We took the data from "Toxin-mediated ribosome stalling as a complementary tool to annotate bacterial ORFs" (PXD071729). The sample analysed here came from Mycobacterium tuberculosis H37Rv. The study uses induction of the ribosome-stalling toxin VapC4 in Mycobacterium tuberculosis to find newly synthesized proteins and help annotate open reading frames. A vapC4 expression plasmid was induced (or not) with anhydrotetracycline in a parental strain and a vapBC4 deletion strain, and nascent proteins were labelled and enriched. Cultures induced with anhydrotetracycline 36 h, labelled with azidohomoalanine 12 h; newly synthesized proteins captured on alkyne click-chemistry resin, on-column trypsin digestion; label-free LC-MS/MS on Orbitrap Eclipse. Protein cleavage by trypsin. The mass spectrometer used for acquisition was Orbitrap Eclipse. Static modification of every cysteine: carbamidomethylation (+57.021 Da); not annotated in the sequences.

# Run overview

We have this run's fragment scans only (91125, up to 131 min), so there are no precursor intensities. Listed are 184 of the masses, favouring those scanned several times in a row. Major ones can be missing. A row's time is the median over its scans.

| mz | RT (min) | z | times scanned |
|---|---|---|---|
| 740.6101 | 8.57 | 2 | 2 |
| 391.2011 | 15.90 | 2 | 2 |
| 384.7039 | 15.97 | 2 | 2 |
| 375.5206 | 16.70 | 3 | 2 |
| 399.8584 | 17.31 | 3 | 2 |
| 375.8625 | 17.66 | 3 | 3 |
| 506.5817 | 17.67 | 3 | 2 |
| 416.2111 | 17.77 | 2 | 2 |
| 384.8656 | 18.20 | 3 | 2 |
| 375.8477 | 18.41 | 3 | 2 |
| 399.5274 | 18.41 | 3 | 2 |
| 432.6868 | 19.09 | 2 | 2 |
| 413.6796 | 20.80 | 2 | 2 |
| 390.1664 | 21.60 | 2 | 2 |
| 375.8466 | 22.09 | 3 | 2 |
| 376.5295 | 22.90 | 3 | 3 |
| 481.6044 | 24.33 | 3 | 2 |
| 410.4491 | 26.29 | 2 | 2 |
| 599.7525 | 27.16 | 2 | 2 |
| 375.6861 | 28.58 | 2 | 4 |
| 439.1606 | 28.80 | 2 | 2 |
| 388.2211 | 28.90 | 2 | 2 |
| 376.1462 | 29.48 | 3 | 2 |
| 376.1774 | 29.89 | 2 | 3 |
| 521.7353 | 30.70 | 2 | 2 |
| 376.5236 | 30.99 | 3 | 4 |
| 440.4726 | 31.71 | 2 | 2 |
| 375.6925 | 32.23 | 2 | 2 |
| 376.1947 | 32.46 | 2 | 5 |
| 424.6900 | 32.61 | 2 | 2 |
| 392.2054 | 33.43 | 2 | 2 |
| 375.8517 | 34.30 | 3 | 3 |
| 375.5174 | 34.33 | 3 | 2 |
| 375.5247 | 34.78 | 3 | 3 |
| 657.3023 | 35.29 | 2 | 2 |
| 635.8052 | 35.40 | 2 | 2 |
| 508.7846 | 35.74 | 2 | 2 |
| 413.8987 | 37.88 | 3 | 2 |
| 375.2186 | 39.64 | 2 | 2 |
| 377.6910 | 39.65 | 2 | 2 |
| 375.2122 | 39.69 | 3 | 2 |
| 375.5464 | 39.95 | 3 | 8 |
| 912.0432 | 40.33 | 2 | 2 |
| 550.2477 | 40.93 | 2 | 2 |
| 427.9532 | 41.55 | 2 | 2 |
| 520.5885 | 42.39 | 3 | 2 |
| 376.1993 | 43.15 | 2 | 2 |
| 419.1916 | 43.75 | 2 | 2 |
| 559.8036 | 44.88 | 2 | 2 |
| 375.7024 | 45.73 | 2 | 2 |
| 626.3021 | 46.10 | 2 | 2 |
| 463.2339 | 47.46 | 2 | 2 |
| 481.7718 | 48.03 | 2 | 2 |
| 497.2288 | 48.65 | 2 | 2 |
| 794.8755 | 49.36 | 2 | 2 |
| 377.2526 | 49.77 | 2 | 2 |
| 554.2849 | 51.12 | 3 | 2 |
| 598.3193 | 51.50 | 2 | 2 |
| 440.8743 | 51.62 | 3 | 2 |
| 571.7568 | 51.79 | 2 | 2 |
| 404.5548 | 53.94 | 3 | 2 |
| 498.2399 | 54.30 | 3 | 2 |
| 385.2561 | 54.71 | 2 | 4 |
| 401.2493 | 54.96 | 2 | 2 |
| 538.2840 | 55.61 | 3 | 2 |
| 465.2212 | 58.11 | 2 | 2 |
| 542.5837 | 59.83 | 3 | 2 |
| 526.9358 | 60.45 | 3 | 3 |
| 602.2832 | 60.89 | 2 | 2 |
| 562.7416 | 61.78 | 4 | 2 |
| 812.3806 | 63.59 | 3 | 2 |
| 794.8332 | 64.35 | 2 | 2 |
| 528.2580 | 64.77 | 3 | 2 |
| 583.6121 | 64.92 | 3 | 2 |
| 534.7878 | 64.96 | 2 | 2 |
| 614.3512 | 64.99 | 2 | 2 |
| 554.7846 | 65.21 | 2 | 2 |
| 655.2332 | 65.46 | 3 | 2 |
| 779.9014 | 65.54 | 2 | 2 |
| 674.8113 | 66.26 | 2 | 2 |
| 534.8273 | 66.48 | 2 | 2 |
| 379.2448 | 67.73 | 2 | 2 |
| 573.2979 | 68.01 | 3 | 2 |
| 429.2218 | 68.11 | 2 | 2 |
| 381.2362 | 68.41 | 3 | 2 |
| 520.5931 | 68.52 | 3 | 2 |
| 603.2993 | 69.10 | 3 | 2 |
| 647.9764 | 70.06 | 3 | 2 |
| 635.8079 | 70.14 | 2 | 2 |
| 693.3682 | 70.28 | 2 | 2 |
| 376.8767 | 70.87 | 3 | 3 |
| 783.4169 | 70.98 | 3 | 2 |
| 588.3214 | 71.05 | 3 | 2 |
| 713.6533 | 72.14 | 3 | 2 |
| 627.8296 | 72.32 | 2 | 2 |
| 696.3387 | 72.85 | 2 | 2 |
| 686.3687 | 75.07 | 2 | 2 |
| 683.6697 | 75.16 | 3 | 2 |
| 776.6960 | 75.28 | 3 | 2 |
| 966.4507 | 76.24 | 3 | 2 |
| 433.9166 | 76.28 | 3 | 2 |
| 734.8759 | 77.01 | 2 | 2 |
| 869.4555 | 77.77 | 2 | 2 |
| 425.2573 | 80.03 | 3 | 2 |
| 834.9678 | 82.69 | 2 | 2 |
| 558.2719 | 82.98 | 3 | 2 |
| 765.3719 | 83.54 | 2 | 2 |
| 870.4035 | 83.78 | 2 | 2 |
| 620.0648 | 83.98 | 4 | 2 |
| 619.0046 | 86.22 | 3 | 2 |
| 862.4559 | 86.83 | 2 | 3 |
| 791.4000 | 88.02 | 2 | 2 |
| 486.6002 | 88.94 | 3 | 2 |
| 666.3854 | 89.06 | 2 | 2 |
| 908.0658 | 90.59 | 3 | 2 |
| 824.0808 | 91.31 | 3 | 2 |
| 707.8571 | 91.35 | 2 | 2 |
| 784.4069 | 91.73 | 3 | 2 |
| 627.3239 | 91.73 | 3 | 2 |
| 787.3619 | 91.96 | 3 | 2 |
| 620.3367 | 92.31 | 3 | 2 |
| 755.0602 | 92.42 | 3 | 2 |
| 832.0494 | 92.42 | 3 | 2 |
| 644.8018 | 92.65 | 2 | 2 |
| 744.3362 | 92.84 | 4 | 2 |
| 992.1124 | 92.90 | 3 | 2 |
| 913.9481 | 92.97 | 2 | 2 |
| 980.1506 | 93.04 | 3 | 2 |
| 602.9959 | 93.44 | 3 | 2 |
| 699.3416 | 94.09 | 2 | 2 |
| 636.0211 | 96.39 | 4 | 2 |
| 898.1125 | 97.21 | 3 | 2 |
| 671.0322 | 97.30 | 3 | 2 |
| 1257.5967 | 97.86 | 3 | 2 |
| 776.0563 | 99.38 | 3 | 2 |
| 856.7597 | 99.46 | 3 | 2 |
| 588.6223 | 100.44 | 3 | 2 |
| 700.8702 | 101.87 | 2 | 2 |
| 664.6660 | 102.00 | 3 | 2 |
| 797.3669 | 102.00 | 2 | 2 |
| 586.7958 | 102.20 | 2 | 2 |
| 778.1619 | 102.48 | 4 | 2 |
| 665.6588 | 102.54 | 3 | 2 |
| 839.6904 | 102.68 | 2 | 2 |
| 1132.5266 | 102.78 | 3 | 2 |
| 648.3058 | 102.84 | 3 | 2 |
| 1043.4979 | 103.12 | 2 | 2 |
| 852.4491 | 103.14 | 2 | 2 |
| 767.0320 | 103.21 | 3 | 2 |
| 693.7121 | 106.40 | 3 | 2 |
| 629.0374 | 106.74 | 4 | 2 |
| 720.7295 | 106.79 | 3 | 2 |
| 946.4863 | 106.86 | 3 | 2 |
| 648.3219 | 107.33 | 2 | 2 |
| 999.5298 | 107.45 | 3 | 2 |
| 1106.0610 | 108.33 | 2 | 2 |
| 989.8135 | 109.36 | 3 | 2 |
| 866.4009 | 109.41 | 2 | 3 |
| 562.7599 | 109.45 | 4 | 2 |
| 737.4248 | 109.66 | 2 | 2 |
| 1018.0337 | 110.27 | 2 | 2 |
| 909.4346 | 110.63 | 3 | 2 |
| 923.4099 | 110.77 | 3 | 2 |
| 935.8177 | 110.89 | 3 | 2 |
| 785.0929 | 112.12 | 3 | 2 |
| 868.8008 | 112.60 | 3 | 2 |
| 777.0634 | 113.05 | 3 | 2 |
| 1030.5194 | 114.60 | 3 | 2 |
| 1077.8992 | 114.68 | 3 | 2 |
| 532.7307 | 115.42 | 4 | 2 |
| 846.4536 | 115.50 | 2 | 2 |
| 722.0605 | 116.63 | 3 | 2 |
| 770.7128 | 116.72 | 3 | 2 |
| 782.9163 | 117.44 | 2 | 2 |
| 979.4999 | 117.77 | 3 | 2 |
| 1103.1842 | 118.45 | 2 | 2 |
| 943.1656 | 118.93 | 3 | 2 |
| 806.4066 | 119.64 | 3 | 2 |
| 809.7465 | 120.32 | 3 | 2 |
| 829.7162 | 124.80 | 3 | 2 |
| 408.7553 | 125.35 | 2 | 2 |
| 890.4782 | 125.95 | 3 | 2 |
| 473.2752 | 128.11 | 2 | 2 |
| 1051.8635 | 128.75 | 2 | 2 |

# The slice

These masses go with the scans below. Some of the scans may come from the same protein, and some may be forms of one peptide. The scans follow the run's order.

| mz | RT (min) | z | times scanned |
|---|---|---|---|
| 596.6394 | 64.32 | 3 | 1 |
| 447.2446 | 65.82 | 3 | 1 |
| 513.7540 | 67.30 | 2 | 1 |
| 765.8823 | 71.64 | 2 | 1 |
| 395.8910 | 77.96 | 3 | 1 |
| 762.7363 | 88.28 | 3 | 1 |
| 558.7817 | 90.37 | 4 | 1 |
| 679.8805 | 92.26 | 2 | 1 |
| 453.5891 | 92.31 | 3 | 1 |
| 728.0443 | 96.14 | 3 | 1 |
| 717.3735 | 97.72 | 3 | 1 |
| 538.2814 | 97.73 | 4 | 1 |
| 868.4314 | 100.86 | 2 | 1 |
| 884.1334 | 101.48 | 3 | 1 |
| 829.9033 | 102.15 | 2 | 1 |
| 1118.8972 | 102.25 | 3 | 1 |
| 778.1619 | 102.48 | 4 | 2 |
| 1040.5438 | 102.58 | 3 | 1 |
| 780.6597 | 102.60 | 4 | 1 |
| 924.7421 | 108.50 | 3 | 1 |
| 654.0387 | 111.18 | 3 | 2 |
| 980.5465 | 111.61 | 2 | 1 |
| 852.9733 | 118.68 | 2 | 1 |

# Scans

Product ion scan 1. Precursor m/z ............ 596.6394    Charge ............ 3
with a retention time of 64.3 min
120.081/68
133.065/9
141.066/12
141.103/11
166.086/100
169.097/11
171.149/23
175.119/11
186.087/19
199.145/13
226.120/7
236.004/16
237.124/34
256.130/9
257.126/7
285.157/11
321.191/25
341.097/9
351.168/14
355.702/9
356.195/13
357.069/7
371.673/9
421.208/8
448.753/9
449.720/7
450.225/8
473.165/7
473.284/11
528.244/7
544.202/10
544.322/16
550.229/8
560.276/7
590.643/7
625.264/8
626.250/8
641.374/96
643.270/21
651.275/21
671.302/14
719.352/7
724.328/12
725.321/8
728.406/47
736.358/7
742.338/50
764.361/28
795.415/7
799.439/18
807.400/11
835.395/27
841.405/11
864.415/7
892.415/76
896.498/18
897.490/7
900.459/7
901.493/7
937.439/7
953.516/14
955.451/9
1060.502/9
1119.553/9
Candidate: DRYDTIAGPASPAANLR (99%)
Fragment matches:
mz,ion
175.119,y1
473.284,y4
544.322,y5
641.374,y6
321.191,y6++
728.406,y7
799.439,y8
896.498,y9
448.753,y9++
953.516,y10
550.229,b4
651.275,b5
764.361,b6
835.395,b7
892.415,b8
1060.502,b10
807.400,b16++
355.702,y7-H2O++
356.195,y7-NH3++
742.338,b15-NH3++
590.643,precursor-H2O+++
141.103,int(PA-CO)
169.097,int(PA)
186.087,int(AN)
226.120,int(AGP)
256.130,int(PAS)
257.126,int(AAN)

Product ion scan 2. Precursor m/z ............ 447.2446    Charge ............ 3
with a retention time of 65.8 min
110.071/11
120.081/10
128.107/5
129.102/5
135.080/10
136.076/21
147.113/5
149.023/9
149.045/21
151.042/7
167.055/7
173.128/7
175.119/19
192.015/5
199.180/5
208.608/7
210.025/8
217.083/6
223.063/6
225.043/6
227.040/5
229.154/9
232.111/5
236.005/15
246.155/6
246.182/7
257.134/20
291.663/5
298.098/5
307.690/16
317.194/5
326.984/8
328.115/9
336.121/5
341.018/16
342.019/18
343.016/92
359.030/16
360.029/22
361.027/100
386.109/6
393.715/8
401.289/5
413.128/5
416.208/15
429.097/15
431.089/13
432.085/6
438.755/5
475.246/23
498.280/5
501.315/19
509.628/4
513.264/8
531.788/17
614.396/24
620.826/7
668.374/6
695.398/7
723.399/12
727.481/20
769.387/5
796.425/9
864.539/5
Candidate: VTDCHLIALAAR (99%)
Fragment matches:
mz,ion
175.119,y1
246.155,y2
317.194,y3
501.315,y5
614.396,y6
727.481,y7
864.539,y8
620.826,y11++
173.128,a2
110.071,H immonium

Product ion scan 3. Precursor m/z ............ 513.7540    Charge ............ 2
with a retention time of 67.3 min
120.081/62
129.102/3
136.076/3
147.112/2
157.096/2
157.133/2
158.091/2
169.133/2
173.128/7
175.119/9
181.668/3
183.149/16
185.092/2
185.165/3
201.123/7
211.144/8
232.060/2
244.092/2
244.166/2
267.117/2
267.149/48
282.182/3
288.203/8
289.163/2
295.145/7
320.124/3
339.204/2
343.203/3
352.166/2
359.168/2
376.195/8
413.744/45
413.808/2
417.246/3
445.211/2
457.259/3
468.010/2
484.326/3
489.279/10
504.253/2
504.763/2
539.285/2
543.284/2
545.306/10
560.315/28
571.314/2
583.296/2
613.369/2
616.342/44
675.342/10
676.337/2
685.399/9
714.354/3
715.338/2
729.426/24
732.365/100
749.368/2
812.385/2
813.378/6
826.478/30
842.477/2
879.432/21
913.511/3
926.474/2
Candidate: FFGDALSNR (99%)
Fragment matches:
mz,ion
175.119,y1
289.163,y2
376.195,y3
489.279,y4
560.315,y5
675.342,y6
732.365,y7
879.432,y8
295.145,b2
352.166,b3
158.091,y1-NH3
359.168,y3-NH3
543.284,y5-NH3
714.354,y7-H2O
715.338,y7-NH3
267.149,a2
244.092,int(GDA)
320.124,int(FGD)
120.081,F immonium
Another precursor seems to contribute: LSPLAQELR (2+), giving b2 201.123, y2 288.203, y3 417.246, y4 545.306, y5 616.342, y6 729.426, y7 826.478, y8 913.511

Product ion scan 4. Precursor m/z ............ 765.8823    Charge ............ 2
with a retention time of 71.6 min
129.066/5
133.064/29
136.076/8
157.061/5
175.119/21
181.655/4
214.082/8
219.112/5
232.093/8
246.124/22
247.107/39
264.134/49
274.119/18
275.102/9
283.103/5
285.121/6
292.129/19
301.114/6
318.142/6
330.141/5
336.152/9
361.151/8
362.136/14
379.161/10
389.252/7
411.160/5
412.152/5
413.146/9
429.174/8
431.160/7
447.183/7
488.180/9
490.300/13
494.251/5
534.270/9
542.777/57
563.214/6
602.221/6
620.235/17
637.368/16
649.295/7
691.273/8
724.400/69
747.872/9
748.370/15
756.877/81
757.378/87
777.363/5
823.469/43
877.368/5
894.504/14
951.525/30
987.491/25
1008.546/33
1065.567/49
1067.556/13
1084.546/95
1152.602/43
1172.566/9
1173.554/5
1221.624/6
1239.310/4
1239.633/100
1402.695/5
Candidate: QYSSGGGAVSFTTLR (99%)
Fragment matches:
mz,ion
175.119,y1
389.252,y3
490.300,y4
637.368,y5
724.400,y6
823.469,y7
894.504,y8
951.525,y9
1008.546,y10
1065.567,y11
1152.602,y12
1239.633,y13
1402.695,y14
292.129,b2
379.161,b3
1221.624,y13-H2O
274.119,b2-H2O
275.102,b2-NH3
361.151,b3-H2O
362.136,b3-NH3
563.214,b6-NH3
620.235,b7-NH3
691.273,b8-NH3
877.368,b10-NH3
264.134,a2
756.877,precursor-H2O++
129.066,int(GA)
136.076,Y immonium
757.378,precursor-H2O++ iso1
Another precursor seems to contribute: SGSSQPPLQDMIDR (2+), giving b3 232.093, b5 447.183, y4 534.270, y5 649.295, y8 987.491, y9 1084.546

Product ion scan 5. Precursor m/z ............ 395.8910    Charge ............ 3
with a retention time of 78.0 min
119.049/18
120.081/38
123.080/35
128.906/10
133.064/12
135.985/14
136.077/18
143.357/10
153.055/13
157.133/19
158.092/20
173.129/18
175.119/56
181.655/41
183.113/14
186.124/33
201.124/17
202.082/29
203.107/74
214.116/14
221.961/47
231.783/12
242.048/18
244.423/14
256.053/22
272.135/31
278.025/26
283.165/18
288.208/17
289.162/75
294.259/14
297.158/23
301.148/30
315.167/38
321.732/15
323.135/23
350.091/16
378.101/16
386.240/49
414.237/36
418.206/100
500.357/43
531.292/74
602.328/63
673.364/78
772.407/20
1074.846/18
Candidate: LSNVVAALENR (99%)
Fragment matches:
mz,ion
175.119,y1
289.162,y2
418.206,y3
531.292,y4
602.328,y5
673.364,y6
201.124,b2
315.167,b3
414.237,b4
158.092,y1-NH3
272.135,y2-NH3
183.113,b2-H2O
297.158,b3-H2O
173.129,a2
386.240,a4
202.082,int(SN)

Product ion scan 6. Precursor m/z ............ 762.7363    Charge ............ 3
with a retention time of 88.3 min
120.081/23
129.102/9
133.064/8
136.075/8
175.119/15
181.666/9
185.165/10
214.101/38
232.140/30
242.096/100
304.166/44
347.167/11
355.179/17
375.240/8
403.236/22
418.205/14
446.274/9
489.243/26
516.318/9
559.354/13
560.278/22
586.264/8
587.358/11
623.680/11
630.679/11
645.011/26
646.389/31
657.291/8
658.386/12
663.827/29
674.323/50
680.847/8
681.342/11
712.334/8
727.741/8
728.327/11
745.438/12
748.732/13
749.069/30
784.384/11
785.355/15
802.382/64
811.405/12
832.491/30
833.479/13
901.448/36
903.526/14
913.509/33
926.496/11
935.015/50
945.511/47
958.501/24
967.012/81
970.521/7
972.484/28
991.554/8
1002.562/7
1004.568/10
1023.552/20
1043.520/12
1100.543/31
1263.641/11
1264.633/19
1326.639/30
Candidate: LVPVAGDSAGGVGSDTASVSLTGIR (90%)
Fragment matches:
mz,ion
175.119,y1
446.274,y4
559.354,y5
646.389,y6
832.491,y8
903.526,y9
1004.568,y10
1263.641,y13
1023.552,b12
1264.633,b15-H2O
185.165,a2
Another precursor seems to contribute: GVFVLAATSNPEGAAVQNAAADGR (3+), giving y2 232.140, b3 304.166, y3 347.167, b4 403.236, y4 418.205, y5 489.243, b5 516.318, y6 560.278, b6 587.358, y7 674.323, y8 802.382, y9 901.448, y10 972.484, y11 1043.520, y12 1100.543, y14 1326.639

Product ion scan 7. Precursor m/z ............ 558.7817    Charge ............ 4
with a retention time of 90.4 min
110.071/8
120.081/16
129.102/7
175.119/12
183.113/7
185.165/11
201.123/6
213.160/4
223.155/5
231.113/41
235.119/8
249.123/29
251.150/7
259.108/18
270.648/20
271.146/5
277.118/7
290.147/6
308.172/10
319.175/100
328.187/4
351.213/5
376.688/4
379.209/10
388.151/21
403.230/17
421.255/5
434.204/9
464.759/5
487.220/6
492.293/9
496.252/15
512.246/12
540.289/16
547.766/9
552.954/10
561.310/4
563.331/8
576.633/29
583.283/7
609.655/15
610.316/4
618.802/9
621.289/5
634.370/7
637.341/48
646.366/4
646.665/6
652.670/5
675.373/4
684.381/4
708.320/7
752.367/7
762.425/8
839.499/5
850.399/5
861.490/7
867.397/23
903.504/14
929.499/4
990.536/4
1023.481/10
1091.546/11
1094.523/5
Candidate: EFEVAGLHIAAAGVDDPHIDR (99%)
Fragment matches:
mz,ion
175.119,y1
290.147,y2
403.230,y3
540.289,y4
270.648,y4++
637.341,y5
319.175,y5++
752.367,y6
376.688,y6++
867.397,y7
434.204,y7++
1023.481,y9
512.246,y9++
1094.523,y10
547.766,y10++
583.283,y11++
618.802,y12++
496.252,y14+++
552.954,y16+++
576.633,y17+++
609.655,y18+++
652.670,y19+++
277.118,b2
259.108,b2-H2O
388.151,b3-H2O
487.220,b4-H2O
249.123,a2
223.155,int(LH-CO)
235.119,int(PH)
251.150,int(LH)
308.172,int(GLH)
379.209,int(AGLH)
421.255,int(GLHI)
110.071,H immonium
120.081,F immonium

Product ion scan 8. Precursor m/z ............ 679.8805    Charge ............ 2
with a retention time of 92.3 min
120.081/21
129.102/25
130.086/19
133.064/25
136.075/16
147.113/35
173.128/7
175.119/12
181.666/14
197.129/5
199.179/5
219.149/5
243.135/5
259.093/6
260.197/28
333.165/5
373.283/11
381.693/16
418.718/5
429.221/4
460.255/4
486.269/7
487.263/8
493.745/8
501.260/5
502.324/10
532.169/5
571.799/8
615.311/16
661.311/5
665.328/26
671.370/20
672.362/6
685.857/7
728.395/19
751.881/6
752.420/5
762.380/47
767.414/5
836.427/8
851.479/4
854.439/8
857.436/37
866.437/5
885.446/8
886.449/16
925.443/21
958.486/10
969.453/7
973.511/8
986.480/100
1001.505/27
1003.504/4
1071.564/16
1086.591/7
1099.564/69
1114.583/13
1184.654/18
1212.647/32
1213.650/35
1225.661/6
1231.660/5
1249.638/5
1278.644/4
Candidate: RSIEELEELLK (99%)
Fragment matches:
mz,ion
147.113,y1
260.197,y2
373.283,y3
502.324,y4
486.269,b4
615.311,b5
728.395,b6
857.436,b7
429.221,b7++
986.480,b8
493.745,b8++
1099.564,b9
1212.647,b10
129.102,y1-H2O
130.086,y1-NH3
969.453,b8-NH3
958.486,a8
1071.564,a9
1184.654,a10
671.370,precursor-NH3++
243.135,int(IE)
259.093,int(EE)
1213.650,b10 iso1

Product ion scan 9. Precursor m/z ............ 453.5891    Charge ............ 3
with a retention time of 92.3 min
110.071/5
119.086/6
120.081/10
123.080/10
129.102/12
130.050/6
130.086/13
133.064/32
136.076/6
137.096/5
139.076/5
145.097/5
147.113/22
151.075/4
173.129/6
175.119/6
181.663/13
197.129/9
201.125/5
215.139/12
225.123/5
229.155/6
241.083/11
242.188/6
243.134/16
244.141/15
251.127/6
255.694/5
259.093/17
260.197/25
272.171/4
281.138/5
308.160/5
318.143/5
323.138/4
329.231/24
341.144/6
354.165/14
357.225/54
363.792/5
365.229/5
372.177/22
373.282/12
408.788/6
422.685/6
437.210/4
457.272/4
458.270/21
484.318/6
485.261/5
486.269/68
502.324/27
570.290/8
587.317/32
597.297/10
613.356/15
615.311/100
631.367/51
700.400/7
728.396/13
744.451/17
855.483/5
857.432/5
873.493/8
Same neutral mass as scan 8, at another charge and at about the same time. Recurring here: that scan's b4, b5, b6, b7, y1, y2, y3 and y4.
Candidate: RSIEELEELLK (99%)
Fragment matches:
mz,ion
147.113,y1
260.197,y2
373.282,y3
502.324,y4
631.367,y5
744.451,y6
873.493,y7
244.141,b2
357.225,b3
486.269,b4
615.311,b5
308.160,b5++
728.396,b6
857.432,b7
129.102,y1-H2O
130.086,y1-NH3
242.188,y2-H2O
484.318,y4-H2O
613.356,y5-H2O
855.483,y7-H2O
597.297,b5-H2O
329.231,a3
458.270,a4
587.317,a5
700.400,a6
173.129,int(SI-CO)
201.125,int(SI)
215.139,int(IE-CO)
225.123,int(IE-H2O)
241.083,int(EE-H2O)
243.134,int(IE)
259.093,int(EE)
354.165,int(IEE-H2O)
372.177,int(IEE)
485.261,int(IEEL)

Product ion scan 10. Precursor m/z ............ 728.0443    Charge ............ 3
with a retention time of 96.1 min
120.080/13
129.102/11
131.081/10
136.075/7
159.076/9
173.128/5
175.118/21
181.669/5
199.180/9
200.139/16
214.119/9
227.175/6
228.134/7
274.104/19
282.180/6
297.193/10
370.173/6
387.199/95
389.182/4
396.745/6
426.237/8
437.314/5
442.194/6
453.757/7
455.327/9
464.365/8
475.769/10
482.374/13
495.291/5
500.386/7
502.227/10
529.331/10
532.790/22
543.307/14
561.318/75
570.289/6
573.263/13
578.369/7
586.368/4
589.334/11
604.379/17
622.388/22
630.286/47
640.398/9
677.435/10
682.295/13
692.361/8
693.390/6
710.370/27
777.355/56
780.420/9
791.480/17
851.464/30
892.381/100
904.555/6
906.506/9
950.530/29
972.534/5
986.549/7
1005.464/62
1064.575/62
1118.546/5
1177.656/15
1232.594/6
Candidate: SADPAKPIAVNIIDFGADPDR (99%)
Fragment matches:
mz,ion
175.118,y1
387.199,y3
502.227,y4
573.263,y5
630.286,y6
777.355,y7
389.182,y7++
892.381,y8
1005.464,y9
1118.546,y10
1232.594,y11
159.076,b2
274.104,b3
442.194,b5
570.289,b6
780.420,b8
851.464,b9
426.237,b9++
950.530,b10
475.769,b10++
1064.575,b11
532.790,b11++
1177.656,b12
589.334,b12++
370.173,y3-NH3
131.081,a2
199.180,int(II-CO)
200.139,int(AK)
214.119,int(VN)
227.175,int(II)
228.134,int(NI)
282.180,int(PIA)
297.193,int(PAK)
495.291,int(PIAVN)
578.369,int(PAKPIA)
120.080,F immonium

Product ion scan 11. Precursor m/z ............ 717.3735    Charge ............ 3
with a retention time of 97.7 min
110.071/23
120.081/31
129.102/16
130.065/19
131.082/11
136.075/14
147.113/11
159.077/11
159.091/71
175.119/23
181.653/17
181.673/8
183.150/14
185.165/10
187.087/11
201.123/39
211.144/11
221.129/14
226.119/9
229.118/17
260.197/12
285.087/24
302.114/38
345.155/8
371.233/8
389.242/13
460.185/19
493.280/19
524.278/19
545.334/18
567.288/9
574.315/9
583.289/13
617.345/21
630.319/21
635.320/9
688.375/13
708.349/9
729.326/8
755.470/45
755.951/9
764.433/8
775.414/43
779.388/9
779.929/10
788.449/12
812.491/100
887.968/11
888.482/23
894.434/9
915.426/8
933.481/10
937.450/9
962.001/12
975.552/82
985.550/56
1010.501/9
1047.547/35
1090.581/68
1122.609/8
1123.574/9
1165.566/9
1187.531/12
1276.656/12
Candidate: DLFSEHVSLHPLSAPMTLR (99%)
Fragment matches:
mz,ion
175.119,y1
617.345,y5
688.375,y6
775.414,y7
985.550,y9
493.280,y9++
1122.609,y10
779.929,y14++
887.968,y16++
229.118,b2
729.326,b6
915.426,b8
1165.566,b10
583.289,b10++
1010.501,b9-H2O
201.123,a2
110.071,H immonium
120.081,F immonium
Another precursor seems to contribute: SAWDYGPLGVELK (2+), giving y1 147.113, b2 159.077, y2 260.197, b3 345.155, y3 389.242, b4 460.185, y5 545.334, y7 755.470, y8 812.491, y9 975.552, y10 1090.581, y11 1276.656

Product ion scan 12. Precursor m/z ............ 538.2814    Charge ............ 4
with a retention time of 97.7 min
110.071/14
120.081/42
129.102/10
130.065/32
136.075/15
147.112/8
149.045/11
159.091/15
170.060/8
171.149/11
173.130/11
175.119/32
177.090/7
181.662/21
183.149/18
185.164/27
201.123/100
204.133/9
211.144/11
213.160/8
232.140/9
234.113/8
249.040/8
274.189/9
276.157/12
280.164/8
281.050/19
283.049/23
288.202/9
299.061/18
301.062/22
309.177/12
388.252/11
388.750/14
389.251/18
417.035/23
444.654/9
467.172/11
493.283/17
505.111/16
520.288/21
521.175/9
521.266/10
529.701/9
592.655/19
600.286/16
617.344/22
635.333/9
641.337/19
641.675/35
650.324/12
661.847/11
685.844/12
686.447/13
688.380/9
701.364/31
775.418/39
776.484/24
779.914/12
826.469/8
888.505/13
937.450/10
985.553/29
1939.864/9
Same neutral mass as scan 11, in a different charge state and at about the same time. The peaks in common include scan 11's y1, y5, y6, y7, y9 and y9++.
Candidate: DLFSEHVSLHPLSAPMTLR (99%)
Fragment matches:
mz,ion
175.119,y1
288.202,y2
389.251,y3
520.288,y4
617.344,y5
309.177,y5++
688.380,y6
775.418,y7
888.505,y8
985.553,y9
493.283,y9++
641.337,y17+++
201.123,a2
110.071,H immonium
120.081,F immonium
641.675,y17+++ iso1

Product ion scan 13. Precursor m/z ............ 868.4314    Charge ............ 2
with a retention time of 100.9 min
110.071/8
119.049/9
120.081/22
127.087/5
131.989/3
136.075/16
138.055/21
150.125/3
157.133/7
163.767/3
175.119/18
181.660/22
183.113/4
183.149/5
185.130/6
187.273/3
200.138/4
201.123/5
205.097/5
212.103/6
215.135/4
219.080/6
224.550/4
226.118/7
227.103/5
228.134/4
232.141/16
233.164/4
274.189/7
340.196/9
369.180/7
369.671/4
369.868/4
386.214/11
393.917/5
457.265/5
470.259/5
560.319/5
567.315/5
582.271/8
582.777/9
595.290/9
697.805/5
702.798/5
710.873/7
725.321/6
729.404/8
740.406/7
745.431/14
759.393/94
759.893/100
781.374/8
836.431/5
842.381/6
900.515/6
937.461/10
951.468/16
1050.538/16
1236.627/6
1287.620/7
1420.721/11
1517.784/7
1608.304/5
Candidate: AM[Oxidation]PPSSVVGLWTFDGR (99%)
Fragment matches:
mz,ion
175.119,y1
232.141,y2
595.290,y5
781.374,y6
951.468,y8
1050.538,y9
1236.627,y11
1420.721,y13
710.873,y13++
1517.784,y14
759.393,y14++
219.080,b2
836.431,precursor-CH4SO++
369.180,int(PPSS)
470.259,int(PSSVV)
567.315,int(PPSSVV)
120.081,F immonium
759.893,y14++ iso1

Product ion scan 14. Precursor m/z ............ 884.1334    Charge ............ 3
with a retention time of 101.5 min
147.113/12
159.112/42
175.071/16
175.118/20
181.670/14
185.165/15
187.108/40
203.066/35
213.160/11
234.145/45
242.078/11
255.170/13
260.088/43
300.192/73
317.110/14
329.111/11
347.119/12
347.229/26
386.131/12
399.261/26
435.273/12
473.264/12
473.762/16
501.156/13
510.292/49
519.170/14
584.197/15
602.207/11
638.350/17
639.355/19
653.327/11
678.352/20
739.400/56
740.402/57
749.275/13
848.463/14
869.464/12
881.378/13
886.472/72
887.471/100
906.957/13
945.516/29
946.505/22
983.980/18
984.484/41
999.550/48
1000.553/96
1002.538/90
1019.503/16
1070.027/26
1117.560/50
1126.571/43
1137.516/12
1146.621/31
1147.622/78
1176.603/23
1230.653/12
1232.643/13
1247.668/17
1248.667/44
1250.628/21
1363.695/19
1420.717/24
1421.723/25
Candidate: SVLVITAGPHTDQTLDGPGLQDFIR (99%)
Fragment matches:
mz,ion
175.118,y1
435.273,y3
678.352,y5
848.463,y7
945.516,y8
473.264,y8++
1002.538,y9
1117.560,y10
1230.653,y11
906.957,y16++
983.980,y18++
1019.503,y19++
1070.027,y20++
1126.571,y21++
1232.643,y23++
187.108,b2
300.192,b3
399.261,b4
159.112,a2
984.484,y18++ iso1

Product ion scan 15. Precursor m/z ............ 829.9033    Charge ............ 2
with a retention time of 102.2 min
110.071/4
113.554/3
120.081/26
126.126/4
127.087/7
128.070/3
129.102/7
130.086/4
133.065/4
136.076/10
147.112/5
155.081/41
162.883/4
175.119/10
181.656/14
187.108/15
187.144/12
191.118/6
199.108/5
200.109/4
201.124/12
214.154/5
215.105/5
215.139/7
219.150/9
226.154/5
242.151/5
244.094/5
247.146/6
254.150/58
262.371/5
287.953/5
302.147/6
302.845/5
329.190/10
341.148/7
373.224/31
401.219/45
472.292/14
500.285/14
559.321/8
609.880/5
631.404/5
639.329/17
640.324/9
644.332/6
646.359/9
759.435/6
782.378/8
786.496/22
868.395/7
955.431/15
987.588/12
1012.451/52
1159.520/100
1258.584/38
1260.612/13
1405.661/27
Candidate: PGVFVFGSNDYFGPR (99%)
Fragment matches:
mz,ion
175.119,y1
329.190,y3
639.329,y5
868.395,y7
955.431,y8
1012.451,y9
1159.520,y10
1258.584,y11
1405.661,y12
155.081,b2
254.150,b3
401.219,b4
500.285,b5
127.087,a2
226.154,a3
373.224,a4
472.292,a5
219.150,int(VF-CO)
247.146,int(VF)
120.081,F immonium
136.076,Y immonium

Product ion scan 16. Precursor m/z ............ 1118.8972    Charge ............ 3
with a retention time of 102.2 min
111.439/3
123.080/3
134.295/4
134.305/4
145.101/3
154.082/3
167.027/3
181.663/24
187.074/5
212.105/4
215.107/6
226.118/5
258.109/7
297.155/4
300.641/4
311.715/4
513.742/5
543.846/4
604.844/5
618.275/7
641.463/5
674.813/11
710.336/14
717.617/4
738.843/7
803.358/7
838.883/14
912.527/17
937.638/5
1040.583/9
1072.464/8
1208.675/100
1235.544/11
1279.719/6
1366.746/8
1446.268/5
Candidate: LAMPSSGNGDAAYLAGEAVAAASAPAGAPATAGIGAVR (60%)
Fragment matches:
mz,ion
912.527,y10
1040.583,y12
1208.675,y14
604.844,y14++
1279.719,y15
1366.746,y16
1072.464,b12
1235.544,b13
187.074,int(DA)
226.118,int(PAG)
258.109,int(DAA)
297.155,int(APAG)

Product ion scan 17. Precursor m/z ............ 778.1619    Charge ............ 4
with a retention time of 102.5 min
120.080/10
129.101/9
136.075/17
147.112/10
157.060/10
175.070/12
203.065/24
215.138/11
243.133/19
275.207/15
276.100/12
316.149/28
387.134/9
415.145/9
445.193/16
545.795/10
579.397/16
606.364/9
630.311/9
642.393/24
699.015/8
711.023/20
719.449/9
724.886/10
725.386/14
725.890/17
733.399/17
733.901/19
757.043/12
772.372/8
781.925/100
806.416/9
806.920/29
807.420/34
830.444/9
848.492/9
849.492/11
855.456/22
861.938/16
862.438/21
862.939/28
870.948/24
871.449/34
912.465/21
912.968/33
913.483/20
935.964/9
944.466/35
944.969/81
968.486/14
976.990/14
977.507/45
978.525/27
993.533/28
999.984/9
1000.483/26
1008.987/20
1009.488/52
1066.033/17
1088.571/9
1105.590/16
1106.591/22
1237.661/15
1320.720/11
Candidate: VRPLLPSDDPFYFPPAGYQHAVPGTVLR (90%)
Fragment matches:
mz,ion
642.393,y6
733.399,y14++
781.925,y15++
855.456,y16++
579.397,b5
993.533,b9
545.795,b10++
1237.661,b11
871.449,b15++
724.886,y14-NH3++
120.080,b2-NH3++
862.438,b15-H2O++
862.939,b15-NH3++
415.145,int(PSDD)
136.075,Y immonium
725.386,y14-NH3++ iso1
725.890,y14-NH3++ iso2
733.901,y14++ iso1
Another precursor seems to contribute: SDLEM[Oxidation]QYETLQEELM[Oxidation]ALKK (3+), giving y1 147.112, b2 203.065, y2 275.207, b3 316.149, b4 445.193, y5 606.364, y6 719.449, y7 848.492, y9 1105.590

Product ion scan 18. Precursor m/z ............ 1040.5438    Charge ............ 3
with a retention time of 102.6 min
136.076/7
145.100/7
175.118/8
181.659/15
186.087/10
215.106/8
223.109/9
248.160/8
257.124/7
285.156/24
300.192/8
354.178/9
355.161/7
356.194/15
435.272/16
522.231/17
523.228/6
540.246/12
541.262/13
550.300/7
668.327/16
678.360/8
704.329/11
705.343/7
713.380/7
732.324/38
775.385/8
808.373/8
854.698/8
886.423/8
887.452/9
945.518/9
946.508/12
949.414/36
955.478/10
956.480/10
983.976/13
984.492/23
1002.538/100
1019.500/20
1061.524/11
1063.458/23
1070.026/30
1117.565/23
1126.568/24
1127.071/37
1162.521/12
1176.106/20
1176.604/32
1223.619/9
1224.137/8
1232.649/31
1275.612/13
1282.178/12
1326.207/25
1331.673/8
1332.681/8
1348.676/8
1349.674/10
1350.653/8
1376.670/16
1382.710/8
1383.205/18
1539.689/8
Compared with scan 14, this peptide measures about 469.23 Da heavier. Recurring here: that scan's y8, y9, y10, y18++, y19++, y20++, y21++ and y23++.
Candidate: VGQANSVLVITAGPHTDQTLDGPGLQDFIR (99%)
Fragment matches:
mz,ion
175.118,y1
435.272,y3
550.300,y4
678.360,y5
945.518,y8
1002.538,y9
1117.565,y10
955.478,y17++
983.976,y18++
1019.500,y19++
1070.026,y20++
1126.568,y21++
1176.106,y22++
1232.649,y23++
1282.178,y24++
1382.710,y26++
285.156,b3
356.194,b4
1061.524,y20-NH3++
1224.137,y23-NH3++
540.246,b6-NH3
186.087,int(GQ)
257.124,int(GQA)
300.192,int(SVL)
1127.071,y21++ iso1
1176.604,y22++ iso1
1383.205,y26++ iso1

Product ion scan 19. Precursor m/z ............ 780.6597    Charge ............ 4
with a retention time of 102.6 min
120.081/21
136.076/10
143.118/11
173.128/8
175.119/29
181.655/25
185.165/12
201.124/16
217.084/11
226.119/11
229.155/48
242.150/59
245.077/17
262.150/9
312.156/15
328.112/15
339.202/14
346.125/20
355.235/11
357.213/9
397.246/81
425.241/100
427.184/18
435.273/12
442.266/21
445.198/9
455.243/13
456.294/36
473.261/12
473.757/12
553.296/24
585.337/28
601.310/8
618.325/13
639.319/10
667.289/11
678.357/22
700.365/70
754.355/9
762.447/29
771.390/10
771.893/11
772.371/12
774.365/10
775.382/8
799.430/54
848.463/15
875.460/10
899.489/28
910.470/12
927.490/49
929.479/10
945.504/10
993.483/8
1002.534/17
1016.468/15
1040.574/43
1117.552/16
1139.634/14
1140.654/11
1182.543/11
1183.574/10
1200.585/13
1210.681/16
The same neutral mass as scan 18, at another charge and at about the same time. Recurring here: that scan's y1, y3, y5, y8, y9 and y10.
Candidate: VGQANSVLVITAGPHTDQTLDGPGLQDFIR (90%)
Fragment matches:
mz,ion
175.119,y1
435.273,y3
678.357,y5
848.463,y7
945.504,y8
473.261,y8++
1002.534,y9
1117.552,y10
1210.681,b13
120.081,F immonium

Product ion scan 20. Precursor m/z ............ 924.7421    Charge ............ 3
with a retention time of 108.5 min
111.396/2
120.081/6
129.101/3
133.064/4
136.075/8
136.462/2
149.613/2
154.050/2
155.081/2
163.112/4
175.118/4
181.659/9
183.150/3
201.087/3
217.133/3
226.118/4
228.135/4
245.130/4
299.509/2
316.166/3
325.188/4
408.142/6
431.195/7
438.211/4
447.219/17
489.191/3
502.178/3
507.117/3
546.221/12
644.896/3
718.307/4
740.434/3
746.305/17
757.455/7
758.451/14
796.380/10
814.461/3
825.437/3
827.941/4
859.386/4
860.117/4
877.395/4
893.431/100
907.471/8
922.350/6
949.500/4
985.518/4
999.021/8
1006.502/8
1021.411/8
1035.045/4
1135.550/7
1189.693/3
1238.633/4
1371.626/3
Candidate: TDNGEEFEVPFADDAEIPGTW[Trp->Kynurenin]LCR (35%)
Fragment matches:
mz,ion
175.118,y1
796.380,y6
893.431,y7
447.219,y7++
1006.502,y8
1135.550,y9
922.350,b8
1021.411,b9
438.211,y7-H2O++
155.081,int(PG)
201.087,int(AE)
217.133,int(PF-CO)
245.130,int(PF)
316.166,int(PFA)
431.195,int(PFAD)
546.221,int(PFADD)
120.081,F immonium

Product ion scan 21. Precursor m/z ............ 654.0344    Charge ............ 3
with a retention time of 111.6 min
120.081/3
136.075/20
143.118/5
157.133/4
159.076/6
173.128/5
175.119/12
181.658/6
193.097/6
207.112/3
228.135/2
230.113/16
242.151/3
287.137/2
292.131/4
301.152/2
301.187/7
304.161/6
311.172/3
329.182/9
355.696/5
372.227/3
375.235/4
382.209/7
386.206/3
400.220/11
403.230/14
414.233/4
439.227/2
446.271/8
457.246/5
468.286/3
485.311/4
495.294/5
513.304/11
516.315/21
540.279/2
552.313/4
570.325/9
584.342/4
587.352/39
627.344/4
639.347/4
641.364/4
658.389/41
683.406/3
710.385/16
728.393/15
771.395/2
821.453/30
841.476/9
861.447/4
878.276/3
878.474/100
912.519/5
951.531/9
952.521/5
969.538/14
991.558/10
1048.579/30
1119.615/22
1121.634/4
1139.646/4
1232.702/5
Candidate: TGAVALGSAIAGIGYAALVER (99%)
Fragment matches:
mz,ion
175.119,y1
304.161,y2
403.230,y3
516.315,y4
587.352,y5
658.389,y6
821.453,y7
878.474,y8
991.558,y9
1048.579,y10
1119.615,y11
1232.702,y12
159.076,b2
230.113,b3
329.182,b4
400.220,b5
513.304,b6
570.325,b7
728.393,b9
841.476,b10
912.519,b11
969.538,b12
1139.646,b14
287.137,y2-NH3
386.206,y3-NH3
641.364,y6-NH3
861.447,y8-NH3
311.172,b4-H2O
382.209,b5-H2O
495.294,b6-H2O
552.313,b7-H2O
639.347,b8-H2O
710.385,b9-H2O
951.531,b12-H2O
1121.634,b14-H2O
301.187,a4
372.227,a5
485.311,a6
228.135,int(GAV)
242.151,int(AVA)
292.131,int(GYA)
136.075,Y immonium

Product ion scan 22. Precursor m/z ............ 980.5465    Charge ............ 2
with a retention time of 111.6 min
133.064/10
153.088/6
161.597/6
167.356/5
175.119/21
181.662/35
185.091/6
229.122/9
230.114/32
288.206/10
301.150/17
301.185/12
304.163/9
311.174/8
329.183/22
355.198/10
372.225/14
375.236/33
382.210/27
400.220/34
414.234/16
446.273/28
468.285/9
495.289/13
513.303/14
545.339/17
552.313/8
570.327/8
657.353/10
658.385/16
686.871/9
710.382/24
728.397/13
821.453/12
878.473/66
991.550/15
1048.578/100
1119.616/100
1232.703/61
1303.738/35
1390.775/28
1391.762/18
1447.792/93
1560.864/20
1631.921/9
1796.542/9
Same neutral mass as scan 21, at another charge and at about the same time. The peaks in common include scan 21's y2, y6, y7, y8, y9, y10, y11 and y12.
Candidate: TGAVALGSAIAGIGYAALVER (99%)
Fragment matches:
mz,ion
175.119,y1
304.163,y2
658.385,y6
821.453,y7
878.473,y8
991.550,y9
1048.578,y10
1119.616,y11
1232.703,y12
1303.738,y13
1390.775,y14
1447.792,y15
1560.864,y16
1631.921,y17
230.114,b3
329.183,b4
400.220,b5
513.303,b6
570.327,b7
657.353,b8
728.397,b9
311.174,b4-H2O
382.210,b5-H2O
495.289,b6-H2O
552.313,b7-H2O
710.382,b9-H2O
301.185,a4
372.225,a5

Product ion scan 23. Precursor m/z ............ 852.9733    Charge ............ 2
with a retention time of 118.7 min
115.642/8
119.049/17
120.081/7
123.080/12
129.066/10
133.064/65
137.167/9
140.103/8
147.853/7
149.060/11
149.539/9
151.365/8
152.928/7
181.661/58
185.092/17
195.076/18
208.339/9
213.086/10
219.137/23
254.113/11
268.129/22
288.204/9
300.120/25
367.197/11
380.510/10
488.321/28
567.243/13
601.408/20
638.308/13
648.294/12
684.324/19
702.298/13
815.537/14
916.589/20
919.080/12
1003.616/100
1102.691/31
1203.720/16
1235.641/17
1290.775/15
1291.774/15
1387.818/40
Candidate: [Acetyl]-TSSPSTVSTTLLSILR (99%)
Fragment matches:
mz,ion
288.204,y2
488.321,y4
601.408,y5
815.537,y7
916.589,y8
1003.616,y9
1102.691,y10
1203.720,y11
1290.775,y12
1387.818,y13
213.086,b2-H2O
300.120,b3-H2O
684.324,b7-H2O
185.092,int(SP)
1291.774,y12 iso1

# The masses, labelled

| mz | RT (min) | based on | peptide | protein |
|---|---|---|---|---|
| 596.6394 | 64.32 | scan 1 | DRYDTIAGPASPAANLR | Conserved protein (I6X827) |
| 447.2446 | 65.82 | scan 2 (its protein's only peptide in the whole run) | VTDCHLIALAAR | vapC39 (rests on one peptide) |
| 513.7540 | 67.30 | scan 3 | FFGDALSNR | Rv1836c |
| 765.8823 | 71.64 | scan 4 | QYSSGGGAVSFTTLR | Rv1836c |
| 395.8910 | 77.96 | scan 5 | LSNVVAALENR | Rv1836c |
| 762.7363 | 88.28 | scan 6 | LVPVAGDSAGGVGSDTASVSLTGIR | Rv1828 |
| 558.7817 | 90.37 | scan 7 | EFEVAGLHIAAAGVDDPHIDR | Conserved protein (I6X827) |
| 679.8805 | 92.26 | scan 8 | RSIEELEELLK | rbpA |
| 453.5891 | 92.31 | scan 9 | RSIEELEELLK | rbpA |
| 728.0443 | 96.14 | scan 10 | SADPAKPIAVNIIDFGADPDR | Rv1836c |
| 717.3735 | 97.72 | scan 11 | DLFSEHVSLHPLSAPMTLR | Rv1592c (or a close relative) |
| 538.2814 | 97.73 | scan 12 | DLFSEHVSLHPLSAPMTLR | Rv1592c (or a close relative) |
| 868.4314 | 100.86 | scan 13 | AM[Oxidation]PPSSVVGLWTFDGR | Rv1836c |
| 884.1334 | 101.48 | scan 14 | SVLVITAGPHTDQTLDGPGLQDFIR | Rv1836c |
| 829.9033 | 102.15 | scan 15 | PGVFVFGSNDYFGPR | Conserved protein (I6X827) |
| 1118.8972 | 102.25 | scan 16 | LAMPSSGNGDAAYLAGEAVAAASAPAGAPATAGIGAVR (uncertain) | Rv1836c, if the peptide is right |
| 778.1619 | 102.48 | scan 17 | VRPLLPSDDPFYFPPAGYQHAVPGTVLR | Rv1592c (or a close relative) |
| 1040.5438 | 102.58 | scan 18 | VGQANSVLVITAGPHTDQTLDGPGLQDFIR | Rv1836c |
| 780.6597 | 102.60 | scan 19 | VGQANSVLVITAGPHTDQTLDGPGLQDFIR | Rv1836c |
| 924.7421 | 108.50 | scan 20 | TDNGEEFEVPFADDAEIPGTW[Trp->Kynurenin]LCR (only a guess) | rbpA, if the peptide is right |
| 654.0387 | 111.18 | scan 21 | TGAVALGSAIAGIGYAALVER | Conserved protein (I6X827) |
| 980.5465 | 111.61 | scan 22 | TGAVALGSAIAGIGYAALVER | Conserved protein (I6X827) |
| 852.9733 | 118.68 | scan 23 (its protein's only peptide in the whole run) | [Acetyl]-TSSPSTVSTTLLSILR | mbtL (rests on one peptide) |

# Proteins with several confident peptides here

- Scans 1, 7, 15, 21 and 22: 4 peptides of Conserved protein (Rv3683, I6X827). These scans cover residues 11-31, 110-124 and 167-204 of its 319 residues.
- Scans 3, 4, 5, 10, 13, 14, 18 and 19: 7 peptides of Uncharacterized protein Rv1836c (Rv1836c, P9WLQ9). These scans cover residues 138-146, 507-517, 520-535, 566-580, 592-621 and 623-643 of its 677 residues. Scan 16 may belong here too.
- Scans 11, 12 and 17: 2 peptides of Probable inactive lipase Rv1592c (Rv1592c, P9WK89). These scans cover residues 28-55 and 375-393 of its 446 residues. Each could also come from a close relative.